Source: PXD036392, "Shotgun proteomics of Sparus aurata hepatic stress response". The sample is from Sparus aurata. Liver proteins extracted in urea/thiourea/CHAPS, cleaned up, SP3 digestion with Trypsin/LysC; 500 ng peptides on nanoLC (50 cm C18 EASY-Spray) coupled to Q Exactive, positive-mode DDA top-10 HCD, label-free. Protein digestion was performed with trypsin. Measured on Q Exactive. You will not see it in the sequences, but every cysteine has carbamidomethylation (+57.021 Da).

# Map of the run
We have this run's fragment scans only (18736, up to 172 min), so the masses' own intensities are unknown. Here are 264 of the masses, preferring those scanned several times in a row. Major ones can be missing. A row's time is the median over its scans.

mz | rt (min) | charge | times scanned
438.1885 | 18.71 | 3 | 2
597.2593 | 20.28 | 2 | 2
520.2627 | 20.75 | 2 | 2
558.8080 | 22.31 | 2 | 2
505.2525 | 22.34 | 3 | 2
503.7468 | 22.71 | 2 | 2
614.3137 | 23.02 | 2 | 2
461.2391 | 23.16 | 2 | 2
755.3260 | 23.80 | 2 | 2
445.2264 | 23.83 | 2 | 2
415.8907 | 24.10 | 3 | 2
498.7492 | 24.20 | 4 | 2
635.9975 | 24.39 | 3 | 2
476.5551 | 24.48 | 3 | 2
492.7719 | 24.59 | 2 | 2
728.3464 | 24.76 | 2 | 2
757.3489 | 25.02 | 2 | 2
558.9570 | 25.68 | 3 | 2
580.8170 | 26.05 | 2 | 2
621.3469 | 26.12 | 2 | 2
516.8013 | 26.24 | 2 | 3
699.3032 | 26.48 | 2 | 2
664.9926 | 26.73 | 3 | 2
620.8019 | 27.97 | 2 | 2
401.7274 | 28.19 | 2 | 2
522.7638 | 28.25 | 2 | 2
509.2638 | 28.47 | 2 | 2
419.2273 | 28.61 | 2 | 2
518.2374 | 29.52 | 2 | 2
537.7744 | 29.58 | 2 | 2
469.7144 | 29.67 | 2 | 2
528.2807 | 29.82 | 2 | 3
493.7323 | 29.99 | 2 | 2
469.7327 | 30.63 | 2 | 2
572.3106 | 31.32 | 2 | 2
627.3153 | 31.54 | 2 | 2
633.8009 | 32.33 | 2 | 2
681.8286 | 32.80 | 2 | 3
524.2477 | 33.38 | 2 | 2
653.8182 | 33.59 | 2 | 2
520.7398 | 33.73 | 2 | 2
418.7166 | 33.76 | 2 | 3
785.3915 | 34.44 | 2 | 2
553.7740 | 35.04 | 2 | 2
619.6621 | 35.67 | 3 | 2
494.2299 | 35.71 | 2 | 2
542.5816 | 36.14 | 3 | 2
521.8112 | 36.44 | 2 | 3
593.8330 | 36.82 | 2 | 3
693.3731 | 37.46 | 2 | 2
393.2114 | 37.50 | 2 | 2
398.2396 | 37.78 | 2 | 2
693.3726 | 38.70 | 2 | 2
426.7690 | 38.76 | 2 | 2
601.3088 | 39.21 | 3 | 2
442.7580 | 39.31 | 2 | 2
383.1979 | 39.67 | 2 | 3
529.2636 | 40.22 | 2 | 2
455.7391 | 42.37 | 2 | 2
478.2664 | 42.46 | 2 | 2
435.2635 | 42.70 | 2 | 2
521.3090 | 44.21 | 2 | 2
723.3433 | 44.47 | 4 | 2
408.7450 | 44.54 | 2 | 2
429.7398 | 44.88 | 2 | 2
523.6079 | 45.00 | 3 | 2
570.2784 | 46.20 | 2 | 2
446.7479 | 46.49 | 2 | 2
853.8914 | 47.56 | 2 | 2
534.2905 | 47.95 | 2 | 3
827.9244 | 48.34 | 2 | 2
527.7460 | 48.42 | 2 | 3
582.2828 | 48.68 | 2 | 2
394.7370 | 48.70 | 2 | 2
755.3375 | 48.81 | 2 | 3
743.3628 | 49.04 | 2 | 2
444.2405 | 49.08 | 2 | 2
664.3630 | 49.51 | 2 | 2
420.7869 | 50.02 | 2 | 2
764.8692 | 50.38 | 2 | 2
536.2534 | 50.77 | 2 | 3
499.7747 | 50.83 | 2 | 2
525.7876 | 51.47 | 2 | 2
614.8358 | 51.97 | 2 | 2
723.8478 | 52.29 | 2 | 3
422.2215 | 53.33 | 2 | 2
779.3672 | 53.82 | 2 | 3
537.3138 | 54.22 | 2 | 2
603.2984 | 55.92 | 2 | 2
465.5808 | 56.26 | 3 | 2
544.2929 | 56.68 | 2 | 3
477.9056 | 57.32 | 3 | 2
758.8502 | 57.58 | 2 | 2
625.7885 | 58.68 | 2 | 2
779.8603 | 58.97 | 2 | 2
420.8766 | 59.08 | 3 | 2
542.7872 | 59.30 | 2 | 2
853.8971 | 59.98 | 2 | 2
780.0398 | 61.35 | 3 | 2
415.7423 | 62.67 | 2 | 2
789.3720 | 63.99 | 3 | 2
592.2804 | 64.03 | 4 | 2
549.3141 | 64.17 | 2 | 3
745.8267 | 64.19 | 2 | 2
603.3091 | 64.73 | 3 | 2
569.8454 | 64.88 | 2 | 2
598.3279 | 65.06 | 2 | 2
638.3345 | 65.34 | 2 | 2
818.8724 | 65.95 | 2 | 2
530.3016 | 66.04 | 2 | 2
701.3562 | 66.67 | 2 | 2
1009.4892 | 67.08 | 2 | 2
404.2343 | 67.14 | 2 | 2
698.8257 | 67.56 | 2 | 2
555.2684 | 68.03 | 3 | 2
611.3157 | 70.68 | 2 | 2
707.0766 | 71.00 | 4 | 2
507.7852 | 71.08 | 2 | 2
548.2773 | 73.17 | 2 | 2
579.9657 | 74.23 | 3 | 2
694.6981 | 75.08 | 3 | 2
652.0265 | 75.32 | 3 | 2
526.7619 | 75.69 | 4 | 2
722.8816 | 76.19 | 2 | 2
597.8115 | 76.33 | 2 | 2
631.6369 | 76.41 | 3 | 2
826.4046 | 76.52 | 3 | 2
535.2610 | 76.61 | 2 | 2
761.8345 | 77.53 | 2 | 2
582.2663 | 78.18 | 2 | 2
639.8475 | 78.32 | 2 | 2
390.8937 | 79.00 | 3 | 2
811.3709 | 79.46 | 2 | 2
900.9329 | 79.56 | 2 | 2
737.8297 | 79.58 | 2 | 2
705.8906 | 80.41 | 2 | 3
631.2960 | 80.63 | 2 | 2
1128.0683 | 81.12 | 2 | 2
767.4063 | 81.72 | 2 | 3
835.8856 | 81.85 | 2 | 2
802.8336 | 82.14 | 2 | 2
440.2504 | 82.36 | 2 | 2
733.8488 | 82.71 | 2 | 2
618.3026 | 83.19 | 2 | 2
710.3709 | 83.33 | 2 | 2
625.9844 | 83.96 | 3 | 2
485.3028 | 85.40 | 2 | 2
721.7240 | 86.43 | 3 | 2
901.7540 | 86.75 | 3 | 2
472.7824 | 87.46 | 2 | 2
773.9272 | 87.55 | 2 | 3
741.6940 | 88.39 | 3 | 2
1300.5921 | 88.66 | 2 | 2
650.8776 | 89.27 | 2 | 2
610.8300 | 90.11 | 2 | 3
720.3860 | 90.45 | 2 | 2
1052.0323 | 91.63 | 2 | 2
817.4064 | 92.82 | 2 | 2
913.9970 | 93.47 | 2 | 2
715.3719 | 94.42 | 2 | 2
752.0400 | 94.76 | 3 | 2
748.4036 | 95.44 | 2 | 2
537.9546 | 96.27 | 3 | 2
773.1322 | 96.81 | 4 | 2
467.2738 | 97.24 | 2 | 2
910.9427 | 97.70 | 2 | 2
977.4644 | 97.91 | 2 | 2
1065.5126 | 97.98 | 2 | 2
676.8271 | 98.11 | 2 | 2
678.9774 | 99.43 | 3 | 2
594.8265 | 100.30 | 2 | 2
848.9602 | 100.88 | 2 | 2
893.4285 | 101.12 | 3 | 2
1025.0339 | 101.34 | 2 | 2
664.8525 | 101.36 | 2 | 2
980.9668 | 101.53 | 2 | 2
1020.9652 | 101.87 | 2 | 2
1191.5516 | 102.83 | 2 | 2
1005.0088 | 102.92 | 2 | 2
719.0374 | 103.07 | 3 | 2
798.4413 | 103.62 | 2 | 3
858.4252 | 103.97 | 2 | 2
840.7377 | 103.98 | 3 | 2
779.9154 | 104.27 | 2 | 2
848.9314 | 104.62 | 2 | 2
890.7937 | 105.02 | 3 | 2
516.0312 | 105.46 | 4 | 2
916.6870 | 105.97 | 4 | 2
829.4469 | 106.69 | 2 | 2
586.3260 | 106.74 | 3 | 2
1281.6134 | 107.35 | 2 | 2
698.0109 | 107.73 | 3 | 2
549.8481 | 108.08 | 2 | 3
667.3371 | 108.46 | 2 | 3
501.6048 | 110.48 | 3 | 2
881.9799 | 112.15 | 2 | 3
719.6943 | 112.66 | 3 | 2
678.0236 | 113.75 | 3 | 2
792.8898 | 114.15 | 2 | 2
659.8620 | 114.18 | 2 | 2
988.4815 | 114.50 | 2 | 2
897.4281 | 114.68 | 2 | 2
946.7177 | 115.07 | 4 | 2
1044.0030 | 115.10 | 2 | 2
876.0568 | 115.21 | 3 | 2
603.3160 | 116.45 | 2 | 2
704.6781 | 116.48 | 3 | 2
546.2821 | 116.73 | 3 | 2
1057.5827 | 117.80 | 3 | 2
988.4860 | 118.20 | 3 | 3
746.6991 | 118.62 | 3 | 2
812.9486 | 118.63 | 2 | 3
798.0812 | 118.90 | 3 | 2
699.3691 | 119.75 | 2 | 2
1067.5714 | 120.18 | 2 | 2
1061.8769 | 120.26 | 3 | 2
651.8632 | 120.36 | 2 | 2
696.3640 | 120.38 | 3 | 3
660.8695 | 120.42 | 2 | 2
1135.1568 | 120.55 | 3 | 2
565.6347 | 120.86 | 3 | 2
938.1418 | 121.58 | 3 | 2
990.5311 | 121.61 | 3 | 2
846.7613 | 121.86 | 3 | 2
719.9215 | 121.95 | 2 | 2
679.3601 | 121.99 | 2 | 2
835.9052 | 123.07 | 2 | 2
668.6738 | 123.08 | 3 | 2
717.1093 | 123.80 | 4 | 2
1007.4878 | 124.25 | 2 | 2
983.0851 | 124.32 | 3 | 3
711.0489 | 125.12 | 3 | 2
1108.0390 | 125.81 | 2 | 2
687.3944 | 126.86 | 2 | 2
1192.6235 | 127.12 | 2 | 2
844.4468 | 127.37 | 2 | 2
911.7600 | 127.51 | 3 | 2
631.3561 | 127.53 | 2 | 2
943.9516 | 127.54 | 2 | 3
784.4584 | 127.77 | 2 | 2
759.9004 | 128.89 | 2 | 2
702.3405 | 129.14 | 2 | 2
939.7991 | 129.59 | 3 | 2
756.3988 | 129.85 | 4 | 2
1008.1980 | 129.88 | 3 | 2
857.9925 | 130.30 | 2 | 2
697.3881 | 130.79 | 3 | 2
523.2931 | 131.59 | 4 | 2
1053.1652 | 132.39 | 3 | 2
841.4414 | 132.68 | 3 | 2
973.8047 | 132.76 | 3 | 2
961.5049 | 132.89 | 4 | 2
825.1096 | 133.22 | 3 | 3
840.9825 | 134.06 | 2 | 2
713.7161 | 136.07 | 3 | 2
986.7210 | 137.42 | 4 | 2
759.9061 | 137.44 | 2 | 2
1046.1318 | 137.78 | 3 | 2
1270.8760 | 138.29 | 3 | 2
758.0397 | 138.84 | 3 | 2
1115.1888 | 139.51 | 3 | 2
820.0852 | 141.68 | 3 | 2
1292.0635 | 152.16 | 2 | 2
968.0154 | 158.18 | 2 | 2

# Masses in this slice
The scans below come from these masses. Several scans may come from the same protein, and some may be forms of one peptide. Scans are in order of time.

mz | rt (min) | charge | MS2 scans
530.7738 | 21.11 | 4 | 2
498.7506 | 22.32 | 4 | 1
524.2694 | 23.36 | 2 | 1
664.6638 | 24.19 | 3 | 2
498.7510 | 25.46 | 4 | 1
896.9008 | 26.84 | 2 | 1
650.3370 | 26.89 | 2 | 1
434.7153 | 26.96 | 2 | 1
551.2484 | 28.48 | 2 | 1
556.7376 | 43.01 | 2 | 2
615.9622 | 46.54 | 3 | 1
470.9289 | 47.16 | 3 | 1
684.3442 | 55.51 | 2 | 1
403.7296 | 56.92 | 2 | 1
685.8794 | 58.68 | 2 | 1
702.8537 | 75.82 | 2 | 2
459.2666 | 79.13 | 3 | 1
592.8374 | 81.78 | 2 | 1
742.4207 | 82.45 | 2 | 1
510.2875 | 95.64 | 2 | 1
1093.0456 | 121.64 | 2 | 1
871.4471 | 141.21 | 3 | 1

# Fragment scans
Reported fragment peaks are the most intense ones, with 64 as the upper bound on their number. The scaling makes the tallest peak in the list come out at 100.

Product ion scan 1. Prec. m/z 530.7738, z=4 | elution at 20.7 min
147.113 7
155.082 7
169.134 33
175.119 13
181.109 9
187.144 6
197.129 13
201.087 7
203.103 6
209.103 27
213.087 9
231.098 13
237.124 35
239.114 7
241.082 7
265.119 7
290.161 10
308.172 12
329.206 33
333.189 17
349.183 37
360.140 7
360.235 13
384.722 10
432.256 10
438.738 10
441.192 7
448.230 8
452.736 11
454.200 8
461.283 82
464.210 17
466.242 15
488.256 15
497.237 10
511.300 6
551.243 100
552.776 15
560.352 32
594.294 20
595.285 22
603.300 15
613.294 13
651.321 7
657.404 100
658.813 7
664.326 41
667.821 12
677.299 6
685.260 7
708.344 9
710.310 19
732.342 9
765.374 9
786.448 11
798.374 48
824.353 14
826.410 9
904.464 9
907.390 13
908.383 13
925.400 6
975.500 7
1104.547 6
Assigned peaks:
657.404,y6
461.283,y4
329.206,y6++
560.352,y5
594.294,b12-H2O++
552.776,b11++
603.300,b12++
488.256,b10++
360.235,y3
667.821,b13++
452.736,b9++
786.448,y7
497.237,b5-NH3
384.722,y7-H2O++
708.344,b7
732.342,b14++
904.464,b9
651.321,b6
360.140,internal-ETE
147.113,y1
975.500,b10
658.813,b13-H2O++
1104.547,b11
511.300,internal-PVTGR
Peptide: KVN[+0.9840]GNHGPVAETEEPVTGRK, 0.85; or KVNGN[+0.9840]HGPVAETEEPVTGRK, 0.15
The peaks do not settle the modification site.
From: Phenylalanine-4-hydroxylase (PAH, A0A671WT04)

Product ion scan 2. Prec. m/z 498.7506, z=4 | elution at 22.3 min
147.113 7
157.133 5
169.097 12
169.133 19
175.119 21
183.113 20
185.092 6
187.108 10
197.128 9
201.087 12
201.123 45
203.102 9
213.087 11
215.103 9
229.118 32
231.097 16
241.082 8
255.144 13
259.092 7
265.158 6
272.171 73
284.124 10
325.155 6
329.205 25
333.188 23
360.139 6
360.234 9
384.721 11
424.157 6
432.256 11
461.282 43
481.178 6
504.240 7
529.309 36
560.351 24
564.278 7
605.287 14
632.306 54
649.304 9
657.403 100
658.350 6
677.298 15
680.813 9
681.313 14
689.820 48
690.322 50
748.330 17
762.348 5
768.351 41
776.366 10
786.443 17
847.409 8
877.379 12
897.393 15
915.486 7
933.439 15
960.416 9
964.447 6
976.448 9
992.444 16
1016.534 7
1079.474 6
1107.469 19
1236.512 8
Against scan 1, the neutral mass is about 128.09 Da lighter. Shared peaks include that scan's y1, y3, y4, y5, y6, y6++ and y7. Shifted by that mass: that scan's b9 to 776.366 (b8 here), b10 to 847.409 (b9 here), b11 to 976.448 (b10 here).
Assigned peaks:
657.403,y6
461.282,y4
329.205,y6++
560.351,y5
786.443,y7
677.298,b7
384.721,y7-H2O++
187.108,a2
776.366,b8
360.234,y3
649.304,a7
215.103,b2
976.448,b10
847.409,b9
147.113,y1
1016.534,y9
915.486,y8
424.157,internal-N[+0.9840]GNH
658.350,y12++
360.139,internal-ETE
Peptide: VN[+0.9840]GNHGPVAETEEPVTGRK, 0.95
From: Phenylalanine-4-hydroxylase (PAH, A0A671WT04)

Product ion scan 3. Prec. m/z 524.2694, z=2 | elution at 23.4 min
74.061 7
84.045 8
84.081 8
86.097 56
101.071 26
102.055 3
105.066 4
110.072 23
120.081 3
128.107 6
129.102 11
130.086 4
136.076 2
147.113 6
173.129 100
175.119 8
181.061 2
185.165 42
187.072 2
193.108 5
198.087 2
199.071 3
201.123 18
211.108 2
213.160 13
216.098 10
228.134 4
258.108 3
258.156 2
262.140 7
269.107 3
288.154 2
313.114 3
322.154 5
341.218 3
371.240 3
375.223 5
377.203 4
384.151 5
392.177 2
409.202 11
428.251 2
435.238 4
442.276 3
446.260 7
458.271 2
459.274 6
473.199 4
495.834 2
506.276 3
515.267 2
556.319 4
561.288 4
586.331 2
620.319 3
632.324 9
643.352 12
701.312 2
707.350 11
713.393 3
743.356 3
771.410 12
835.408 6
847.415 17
Assigned peaks:
173.129,a2
86.097,imm(L/I)
101.071,imm(Q)
201.123,b2
847.415,y8
129.102,y1-H2O
216.098,internal-SQ
632.324,y6
84.045,imm(Q-NH3)
84.081,imm(K-NH3)
74.061,a1
446.260,y4
262.140,y2
147.113,y1
375.223,y3
561.288,y5
130.086,y1-NH3
743.356,y7-NH3
258.108,internal-ADA
198.087,internal-SQ-H2O
428.251,y4-H2O
187.072,internal-AD
288.154,b3
515.267,precursor-H2O++
Peptide: TVSQADALDK, 0.99
From: GTP:AMP phosphotransferase AK3, mitochondrial (AK3, A0A671W9J9)
Probable second peptide in the scan: IVQSNAIM[+15.9949]R, 2+, precursor 524.29. Ions: y1 175.119, b2 213.160, y2 322.154, b3 341.218, y3 435.238, y4 506.276, y5 620.319, y6 707.350, y7 835.408

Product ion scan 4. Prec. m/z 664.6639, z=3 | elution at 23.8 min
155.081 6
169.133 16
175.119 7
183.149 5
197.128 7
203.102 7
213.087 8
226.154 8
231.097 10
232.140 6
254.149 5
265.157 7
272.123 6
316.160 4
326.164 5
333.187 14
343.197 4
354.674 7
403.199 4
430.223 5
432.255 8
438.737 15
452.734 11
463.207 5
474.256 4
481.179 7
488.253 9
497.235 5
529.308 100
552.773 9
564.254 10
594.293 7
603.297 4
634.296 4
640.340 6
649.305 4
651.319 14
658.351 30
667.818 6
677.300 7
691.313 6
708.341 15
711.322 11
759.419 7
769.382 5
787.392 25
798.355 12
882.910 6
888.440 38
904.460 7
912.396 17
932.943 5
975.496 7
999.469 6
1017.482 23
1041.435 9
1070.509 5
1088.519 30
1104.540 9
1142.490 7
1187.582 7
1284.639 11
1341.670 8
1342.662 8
Compared with scan 1, the neutral mass is about 128.10 Da lighter. The peaks in common include that scan's b9, b9++, b10, b10++, b11, b11++, b12++ and b13++. Moved by the same mass, divided by the ion's charge: scan 1's y3 to 232.140 (y2 here), y4 to 333.187 (y3 here), y5 to 432.255 (y4 here), y6 to 529.308 (y5 here), y6++ to 265.157 (y5++ here).
Assigned peaks:
529.308,y5
888.440,y8
658.351,y6
1088.519,y10
787.392,y7
1017.482,y9
169.133,internal-PV-CO
708.341,b7
333.187,y3
651.319,b6
1284.639,y12
452.734,b9++
231.097,internal-ET
488.253,b10++
552.773,b11++
1104.540,b11
1342.662,y13 isotope
432.255,y4
1341.670,y13
213.087,internal-ET-H2O
265.157,y5++
594.293,y11++
203.102,internal-ET-CO
1187.582,y11
354.674,b7++
975.496,b10
175.119,y1
197.128,internal-PV
904.460,b9
155.081,internal-GP
882.910,y17++
232.140,y2
999.469,y9-H2O
667.818,b13++
640.340,y6-H2O
691.313,b7-NH3
272.123,internal-VN[+0.9840]G
497.235,b5-NH3
769.382,y7-H2O
1070.509,y10-H2O
326.164,b6++
254.149,internal-GPV
634.296,b6-NH3
403.199,b8++
343.197,b3
316.160,y3-NH3
603.297,b12++
Peptide: KVN[+0.9840]GNHGPVAETEEPVTGR, 0.95
From: Phenylalanine-4-hydroxylase (PAH, A0A671WT04)

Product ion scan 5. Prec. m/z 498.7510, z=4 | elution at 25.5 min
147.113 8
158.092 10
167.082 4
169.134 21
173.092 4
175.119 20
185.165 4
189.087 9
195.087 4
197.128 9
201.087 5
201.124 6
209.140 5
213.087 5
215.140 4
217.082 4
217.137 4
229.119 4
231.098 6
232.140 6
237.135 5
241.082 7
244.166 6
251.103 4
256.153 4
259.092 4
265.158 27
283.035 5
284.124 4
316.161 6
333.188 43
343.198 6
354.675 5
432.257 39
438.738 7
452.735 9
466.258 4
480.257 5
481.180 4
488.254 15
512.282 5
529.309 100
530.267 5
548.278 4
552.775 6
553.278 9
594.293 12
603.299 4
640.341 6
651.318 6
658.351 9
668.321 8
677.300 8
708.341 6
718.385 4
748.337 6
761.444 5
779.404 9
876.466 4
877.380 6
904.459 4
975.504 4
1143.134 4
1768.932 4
The same neutral mass as scan 4, at another charge, but 2 min later. Recurring here: that scan's y1, y2, y3, y4, y5, y5++, y6 and y11++.
Assigned peaks:
529.309,y5
333.188,y3
432.257,y4
265.158,y5++
169.134,internal-PV-CO
175.119,y1
488.254,b10++
594.293,y11++
158.092,y1-NH3
658.351,y6
553.278,b11++ isotope
197.128,internal-PV
452.735,b9++
241.082,internal-EE-H2O
231.098,internal-ET
708.341,b7
552.775,b11++
343.198,b3
640.341,y6-H2O
651.318,b6
316.161,y3-NH3
232.140,y2
201.124,internal-VT
512.282,y5-NH3
201.087,internal-AE
213.087,internal-ET-H2O
354.675,b7++
195.087,internal-HG
876.466,a9
975.504,b10
603.299,b12++
256.153,y5-H2O++
173.092,internal-AE-CO
259.092,internal-EE
904.459,b9
Peptide: KVN[+0.9840]GNHGPVAETEEPVTGR, 0.95
From: Phenylalanine-4-hydroxylase (PAH, A0A671WT04)

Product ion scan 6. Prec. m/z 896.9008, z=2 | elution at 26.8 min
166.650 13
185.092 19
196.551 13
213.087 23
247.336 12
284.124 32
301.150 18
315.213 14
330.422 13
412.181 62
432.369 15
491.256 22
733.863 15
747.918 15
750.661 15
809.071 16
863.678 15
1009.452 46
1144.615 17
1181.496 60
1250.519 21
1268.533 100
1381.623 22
Assigned peaks: nothing assigned
Peptide: no reliable match

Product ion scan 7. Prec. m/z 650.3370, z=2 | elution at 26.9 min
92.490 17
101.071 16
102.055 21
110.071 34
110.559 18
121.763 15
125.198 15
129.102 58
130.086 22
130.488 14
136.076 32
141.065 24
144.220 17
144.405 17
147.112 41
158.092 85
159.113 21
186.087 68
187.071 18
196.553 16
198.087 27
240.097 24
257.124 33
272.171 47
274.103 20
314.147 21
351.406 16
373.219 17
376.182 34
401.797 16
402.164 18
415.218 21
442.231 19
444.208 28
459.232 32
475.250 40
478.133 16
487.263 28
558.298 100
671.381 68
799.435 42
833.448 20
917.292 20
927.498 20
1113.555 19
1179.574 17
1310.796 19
Assigned peaks:
558.298,y5
158.092,y1-NH3
671.381,y6
272.171,y2
799.435,y7
487.263,y4
159.113,a2
102.055,imm(E)
274.103,internal-SGE
927.498,y8
1113.555,y10
402.164,internal-SGEQ
373.219,y3
101.071,imm(Q)
Peptide: VSGEQQLANTPR, 0.99
From: O-acyltransferase (DGAT1, A0A2Z4LZ57)

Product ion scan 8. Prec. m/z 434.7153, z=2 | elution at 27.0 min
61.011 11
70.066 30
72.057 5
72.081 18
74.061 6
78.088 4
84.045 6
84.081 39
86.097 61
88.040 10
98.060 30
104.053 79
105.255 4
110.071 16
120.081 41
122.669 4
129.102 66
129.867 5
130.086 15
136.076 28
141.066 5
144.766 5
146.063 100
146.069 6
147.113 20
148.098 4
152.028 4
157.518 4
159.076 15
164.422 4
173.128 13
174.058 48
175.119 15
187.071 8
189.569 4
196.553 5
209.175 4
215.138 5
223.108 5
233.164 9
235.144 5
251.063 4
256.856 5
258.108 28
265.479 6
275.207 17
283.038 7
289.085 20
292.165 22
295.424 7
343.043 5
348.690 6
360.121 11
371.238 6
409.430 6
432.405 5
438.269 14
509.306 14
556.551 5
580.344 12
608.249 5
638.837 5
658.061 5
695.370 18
Assigned peaks:
146.063,a1
104.053,imm(M)
129.102,y1-H2O
174.058,b1
84.081,imm(K-NH3)
136.076,imm(Y)
258.108,internal-DAA
289.085,b2
147.113,y1
695.370,y6
275.207,y2
130.086,y1-NH3
438.269,y3
509.306,y4
580.344,y5
360.121,b3
88.040,imm(D)
Peptide: [+42.0106]-MDAAYKK, 0.99
From: Phenylalanine-4-hydroxylase (PAH, A0A671WT04)

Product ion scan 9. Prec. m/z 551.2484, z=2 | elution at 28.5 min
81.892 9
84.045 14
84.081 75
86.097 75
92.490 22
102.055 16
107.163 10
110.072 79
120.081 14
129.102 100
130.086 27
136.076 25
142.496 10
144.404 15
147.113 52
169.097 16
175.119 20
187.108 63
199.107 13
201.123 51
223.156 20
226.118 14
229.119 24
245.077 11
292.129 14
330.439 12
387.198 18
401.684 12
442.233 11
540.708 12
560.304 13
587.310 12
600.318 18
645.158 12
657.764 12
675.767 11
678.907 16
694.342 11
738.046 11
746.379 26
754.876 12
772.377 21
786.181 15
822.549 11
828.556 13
Assigned peaks: nothing assigned
Peptide: none found

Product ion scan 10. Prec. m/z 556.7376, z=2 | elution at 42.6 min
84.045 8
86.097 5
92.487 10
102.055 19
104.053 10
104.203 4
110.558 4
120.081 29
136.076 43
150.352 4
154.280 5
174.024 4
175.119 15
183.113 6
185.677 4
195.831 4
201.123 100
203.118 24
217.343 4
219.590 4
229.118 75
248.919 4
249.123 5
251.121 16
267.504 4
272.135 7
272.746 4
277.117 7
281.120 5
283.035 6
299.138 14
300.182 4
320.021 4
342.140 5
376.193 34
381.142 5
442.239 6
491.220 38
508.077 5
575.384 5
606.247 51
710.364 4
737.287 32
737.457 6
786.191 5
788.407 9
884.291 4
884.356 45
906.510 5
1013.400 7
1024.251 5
Assigned peaks:
201.123,a2
229.118,b2
606.247,y5
884.356,y7
491.220,y4
737.287,b6
120.081,imm(F)
102.055,imm(E)
175.119,y1
104.053,imm(M)
84.045,imm(E-H2O)
277.117,internal-EF
272.135,y2-NH3
1013.400,y8
249.123,internal-EF-CO
Peptide: VEFMDDSNR, 0.99
From: Small ribosomal subunit protein eS28 (RPS28, A0A671TY77)

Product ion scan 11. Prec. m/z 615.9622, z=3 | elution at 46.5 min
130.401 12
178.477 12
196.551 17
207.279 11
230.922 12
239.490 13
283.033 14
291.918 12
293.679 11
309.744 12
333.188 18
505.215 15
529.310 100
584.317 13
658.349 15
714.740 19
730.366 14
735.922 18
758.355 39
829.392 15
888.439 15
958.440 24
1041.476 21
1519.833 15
Assigned peaks:
529.310,y5
758.355,b8
958.440,b10
1041.476,b11-H2O
333.188,y3
658.349,y6
829.392,b9
505.215,b5
888.439,y8
730.366,a8
Peptide: VN[-17.0265]GNHGPVAETEEPVTGR, 0.20; or VNGN[-17.0265]HGPVAETEEPVTGR, 0.20; or something else, 0.60
The peaks do not settle the modification site.
From: Phenylalanine-4-hydroxylase (PAH, A0A671WT04), if the peptide is right

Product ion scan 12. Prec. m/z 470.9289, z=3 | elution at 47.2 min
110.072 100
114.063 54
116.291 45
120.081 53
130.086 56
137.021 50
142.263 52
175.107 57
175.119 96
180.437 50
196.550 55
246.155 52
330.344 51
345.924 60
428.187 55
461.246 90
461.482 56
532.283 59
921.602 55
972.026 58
Assigned peaks:
110.072,imm(H)
175.119,y1
461.246,y4
532.283,y5
246.155,y2
Peptide: LHTLEALTASQAR, 0.90
From: Acyl-CoA-binding domain-containing protein 5 (ACBD5, A0A671WJU3)

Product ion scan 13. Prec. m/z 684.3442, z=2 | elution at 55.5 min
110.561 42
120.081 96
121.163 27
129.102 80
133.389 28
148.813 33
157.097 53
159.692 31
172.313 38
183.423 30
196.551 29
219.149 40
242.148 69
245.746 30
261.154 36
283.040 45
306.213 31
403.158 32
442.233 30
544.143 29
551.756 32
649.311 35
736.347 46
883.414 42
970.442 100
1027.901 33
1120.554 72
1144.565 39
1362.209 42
Assigned peaks:
970.442,y9
120.081,imm(F)
129.102,a2
157.097,b2
736.347,y7
883.414,y8
261.154,y2
649.311,y6
Peptide: GVLQSFSGTETNK, 0.99
From: GTP:AMP phosphotransferase AK3, mitochondrial (AK3, A0A671W9J9)

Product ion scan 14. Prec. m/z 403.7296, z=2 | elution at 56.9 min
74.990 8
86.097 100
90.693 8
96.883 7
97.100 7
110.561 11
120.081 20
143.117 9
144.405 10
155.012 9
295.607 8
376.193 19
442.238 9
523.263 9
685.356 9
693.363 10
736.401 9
Assigned peaks:
86.097,imm(L/I)
120.081,imm(F)
376.193,y3
693.363,y6
143.117,a2
523.263,y4
Peptide: IGLFNSR, 0.95
From: Glycogen [starch] synthase (GYS2, A0A671V7A9)

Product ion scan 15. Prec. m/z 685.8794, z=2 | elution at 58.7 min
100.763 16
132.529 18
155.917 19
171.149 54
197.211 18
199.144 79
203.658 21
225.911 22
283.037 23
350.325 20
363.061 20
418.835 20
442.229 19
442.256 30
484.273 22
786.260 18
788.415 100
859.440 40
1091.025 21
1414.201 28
Assigned peaks:
788.415,y8
199.144,b2
171.149,a2
859.440,y9
Peptide: VVVDVAPPSVSSSK, 0.60; or something else, 0.40
From: 15-oxoprostaglandin 13-reductase (PTGR3, A0A671WLQ8), if the peptide is right

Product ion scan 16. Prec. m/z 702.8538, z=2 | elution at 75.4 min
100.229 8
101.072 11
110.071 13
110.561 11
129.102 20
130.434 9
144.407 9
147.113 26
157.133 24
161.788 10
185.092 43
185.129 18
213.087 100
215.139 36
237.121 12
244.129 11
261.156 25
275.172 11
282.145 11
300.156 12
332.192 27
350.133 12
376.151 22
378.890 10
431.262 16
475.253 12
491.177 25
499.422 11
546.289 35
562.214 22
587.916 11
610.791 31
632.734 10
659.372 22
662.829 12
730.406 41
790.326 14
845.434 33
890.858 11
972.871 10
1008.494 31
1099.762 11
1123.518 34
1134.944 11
Assigned peaks:
213.087,internal-PD
185.092,internal-PD-CO
730.406,y7
546.289,y5
1123.518,y10
845.434,y8
610.791,y11++
1008.494,y9
332.192,y3
147.113,y1
491.177,internal-PDYD
261.156,y2
157.133,a2
659.372,y6
376.151,internal-PDY
562.214,internal-PDYDA
129.102,y1-H2O
185.129,b2
431.262,y4
300.156,internal-DAL
350.133,internal-YDA
244.129,y2-NH3
Peptide: LAPDYDALDVANK, 0.99
From: Large ribosomal subunit protein uL23 (RPL23A, A0A671WM75)

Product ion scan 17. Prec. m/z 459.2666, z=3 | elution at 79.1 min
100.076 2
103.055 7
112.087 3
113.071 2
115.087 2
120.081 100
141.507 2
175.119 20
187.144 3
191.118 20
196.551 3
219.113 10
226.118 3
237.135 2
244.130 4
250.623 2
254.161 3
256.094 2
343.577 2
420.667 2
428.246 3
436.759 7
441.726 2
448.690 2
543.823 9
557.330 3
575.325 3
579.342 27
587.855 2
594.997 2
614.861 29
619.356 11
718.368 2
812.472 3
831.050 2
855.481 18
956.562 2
Assigned peaks:
120.081,imm(F)
614.861,y11++
579.342,y10++
191.118,a2
175.119,y1
855.481,y7-NH3
619.356,y5
219.113,b2
543.823,y9++
436.759,y7++
244.130,internal-AAT
254.161,internal-PR
112.087,imm(R-NH3)
428.246,y7-NH3++
226.118,internal-AAT-H2O
Peptide: FAATIPRPFTVR, 0.99
From: Phenylalanine-4-hydroxylase (PAH, A0A671WT04)

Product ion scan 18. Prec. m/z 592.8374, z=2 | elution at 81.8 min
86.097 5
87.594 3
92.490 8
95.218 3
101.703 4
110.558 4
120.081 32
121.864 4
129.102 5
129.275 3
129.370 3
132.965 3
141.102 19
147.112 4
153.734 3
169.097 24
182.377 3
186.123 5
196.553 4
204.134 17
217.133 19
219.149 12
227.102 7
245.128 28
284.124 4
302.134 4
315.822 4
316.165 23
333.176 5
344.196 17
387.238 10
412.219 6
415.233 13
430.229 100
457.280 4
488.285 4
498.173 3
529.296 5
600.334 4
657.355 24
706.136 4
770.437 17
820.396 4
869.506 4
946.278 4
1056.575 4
Assigned peaks:
430.229,y4
120.081,imm(F)
245.128,internal-PF
657.355,y7
169.097,b2
316.165,b3
217.133,internal-PF-CO
141.102,a2
770.437,y8
204.134,y2
344.196,internal-PFV
415.233,b4
387.238,a4
227.102,internal-PE
412.219,y4-H2O
186.123,y2-H2O
333.176,y3
86.097,imm(L/I)
129.102,y1-H2O
529.296,y5
457.280,internal-PFVL
600.334,y6
869.506,y9
284.124,internal-PEG
147.112,y1
Peptide: APFVLGAVPEGK, 0.99
From: Glycogen [starch] synthase (GYS2, A0A671V7A9)

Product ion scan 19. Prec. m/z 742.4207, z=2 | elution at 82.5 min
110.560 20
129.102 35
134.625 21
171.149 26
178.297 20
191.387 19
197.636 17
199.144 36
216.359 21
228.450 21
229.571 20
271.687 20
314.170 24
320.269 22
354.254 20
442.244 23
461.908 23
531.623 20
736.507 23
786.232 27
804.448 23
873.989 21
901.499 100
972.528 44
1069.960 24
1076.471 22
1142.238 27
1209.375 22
Assigned peaks:
901.499,y9
972.528,y10
199.144,b2
171.149,a2
314.170,internal-VVD
804.448,y8
442.244,y9-H2O++
Peptide: VVVDVAPPSVSSSKL, 0.90
From: 15-oxoprostaglandin 13-reductase (PTGR3, A0A671WLQ8)

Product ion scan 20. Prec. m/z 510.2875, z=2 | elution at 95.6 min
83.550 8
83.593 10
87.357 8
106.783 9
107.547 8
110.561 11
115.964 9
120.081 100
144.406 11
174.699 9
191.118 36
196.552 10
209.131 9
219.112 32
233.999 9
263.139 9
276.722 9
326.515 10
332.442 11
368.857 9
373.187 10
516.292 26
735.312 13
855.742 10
Assigned peaks:
120.081,imm(F)
191.118,a2
219.112,b2
516.292,y4
373.187,b4-H2O
263.139,y2
Peptide: FAATIPRPF, 0.60; or something else, 0.40
From: Phenylalanine-4-hydroxylase (PAH, A0A671WT04), if the peptide is right

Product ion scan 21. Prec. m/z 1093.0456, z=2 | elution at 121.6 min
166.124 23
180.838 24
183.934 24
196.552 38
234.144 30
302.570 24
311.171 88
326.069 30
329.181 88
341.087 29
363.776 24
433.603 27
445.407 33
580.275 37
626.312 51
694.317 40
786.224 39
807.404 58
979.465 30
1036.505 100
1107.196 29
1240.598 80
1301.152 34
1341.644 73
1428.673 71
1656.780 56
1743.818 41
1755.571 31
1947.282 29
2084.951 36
Assigned peaks:
1036.505,y10
311.171,b3-H2O
329.181,b3
1240.598,y12
1341.644,y13
1428.673,y14
807.404,y7
1656.780,y16
626.312,b6-H2O
1743.818,y17
694.317,y6
580.275,y5
234.144,y2
Peptide: ISQISDLSTGFGTALNSMQSK, 0.99
From: Acyl-CoA-binding domain-containing protein 5 (ACBD5, A0A671WJU3)

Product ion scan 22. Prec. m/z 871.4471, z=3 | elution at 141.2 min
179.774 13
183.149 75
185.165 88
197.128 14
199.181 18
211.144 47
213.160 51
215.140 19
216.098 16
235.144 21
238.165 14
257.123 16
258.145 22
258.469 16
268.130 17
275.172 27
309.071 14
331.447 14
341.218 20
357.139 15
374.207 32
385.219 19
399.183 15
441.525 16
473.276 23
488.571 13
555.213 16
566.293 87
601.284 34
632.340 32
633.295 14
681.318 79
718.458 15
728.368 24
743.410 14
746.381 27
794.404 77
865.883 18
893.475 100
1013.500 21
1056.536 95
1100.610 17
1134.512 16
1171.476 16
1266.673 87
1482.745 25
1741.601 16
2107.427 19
Assigned peaks:
893.475,y7
1056.536,y8
185.165,a2
566.293,y4
1266.673,y10
681.318,y5
794.404,y6
183.149,internal-PL-CO
213.160,b2
211.144,internal-PL
601.284,internal-PSTVTD
632.340,b6
374.207,internal-PLY
275.172,y2
746.381,b7
1482.745,y12
728.368,b7-H2O
473.276,internal-PLYV
258.145,y2-NH3
1013.500,b10-H2O
341.218,b3
385.219,y3-H2O
216.098,internal-QS
257.123,internal-QQ
Peptide: LVQSGFNPSTVTDPLYVLDYQQK, 0.99
From: long-chain-fatty-acid--CoA ligase (SLC27A6, A0A671W167)

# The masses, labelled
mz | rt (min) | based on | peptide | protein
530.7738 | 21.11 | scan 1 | KVN[+0.9840]GNHGPVAETEEPVTGRK (site uncertain) | PAH
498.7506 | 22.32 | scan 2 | VN[+0.9840]GNHGPVAETEEPVTGRK | PAH
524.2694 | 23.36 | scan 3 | TVSQADALDK | AK3
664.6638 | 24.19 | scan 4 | KVN[+0.9840]GNHGPVAETEEPVTGR | PAH
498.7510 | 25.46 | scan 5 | KVN[+0.9840]GNHGPVAETEEPVTGR | PAH
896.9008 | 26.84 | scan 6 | unlabelled | -
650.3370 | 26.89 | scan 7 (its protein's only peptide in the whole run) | VSGEQQLANTPR | DGAT1 (rests on one peptide)
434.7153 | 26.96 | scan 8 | [+42.0106]-MDAAYKK | PAH
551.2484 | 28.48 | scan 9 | unlabelled | -
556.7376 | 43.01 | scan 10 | VEFMDDSNR | RPS28
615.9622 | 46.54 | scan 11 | VN[-17.0265]GNHGPVAETEEPVTGR (only a guess) | PAH, if the peptide is right
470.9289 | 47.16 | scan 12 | LHTLEALTASQAR | ACBD5
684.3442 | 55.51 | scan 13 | GVLQSFSGTETNK | AK3
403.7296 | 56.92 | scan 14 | IGLFNSR | GYS2
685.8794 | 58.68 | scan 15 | VVVDVAPPSVSSSK (uncertain) | PTGR3, if the peptide is right
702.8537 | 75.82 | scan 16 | LAPDYDALDVANK | RPL23A
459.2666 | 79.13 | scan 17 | FAATIPRPFTVR | PAH
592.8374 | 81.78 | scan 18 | APFVLGAVPEGK | GYS2
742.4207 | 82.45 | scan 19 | VVVDVAPPSVSSSKL | PTGR3
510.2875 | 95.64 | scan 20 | FAATIPRPF (uncertain) | PAH, if the peptide is right
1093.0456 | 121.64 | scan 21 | ISQISDLSTGFGTALNSMQSK | ACBD5
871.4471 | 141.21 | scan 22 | LVQSGFNPSTVTDPLYVLDYQQK | SLC27A6

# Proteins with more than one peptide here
- Scans 1, 2, 4, 5, 8 and 17: 5 peptides of Phenylalanine-4-hydroxylase (PAH, A0A671WT04). These scans cover residues 1-26 and 411-422 of its 467 residues. Scans 11 and 20 may belong here too.
- Scans 3 and 13: 2 peptides of GTP:AMP phosphotransferase AK3, mitochondrial (AK3, A0A671W9J9). These scans cover residues 94-103 and 192-204 of its 227 residues.
- Scans 12 and 21: 2 peptides of Acyl-CoA-binding domain-containing protein 5 (ACBD5, A0A671WJU3). These scans cover residues 128-148 and 439-451 of its 509 residues.
- Scans 14 and 18: 2 peptides of Glycogen [starch] synthase (GYS2, A0A671V7A9). These scans cover residues 465-471 and 684-695 of its 704 residues.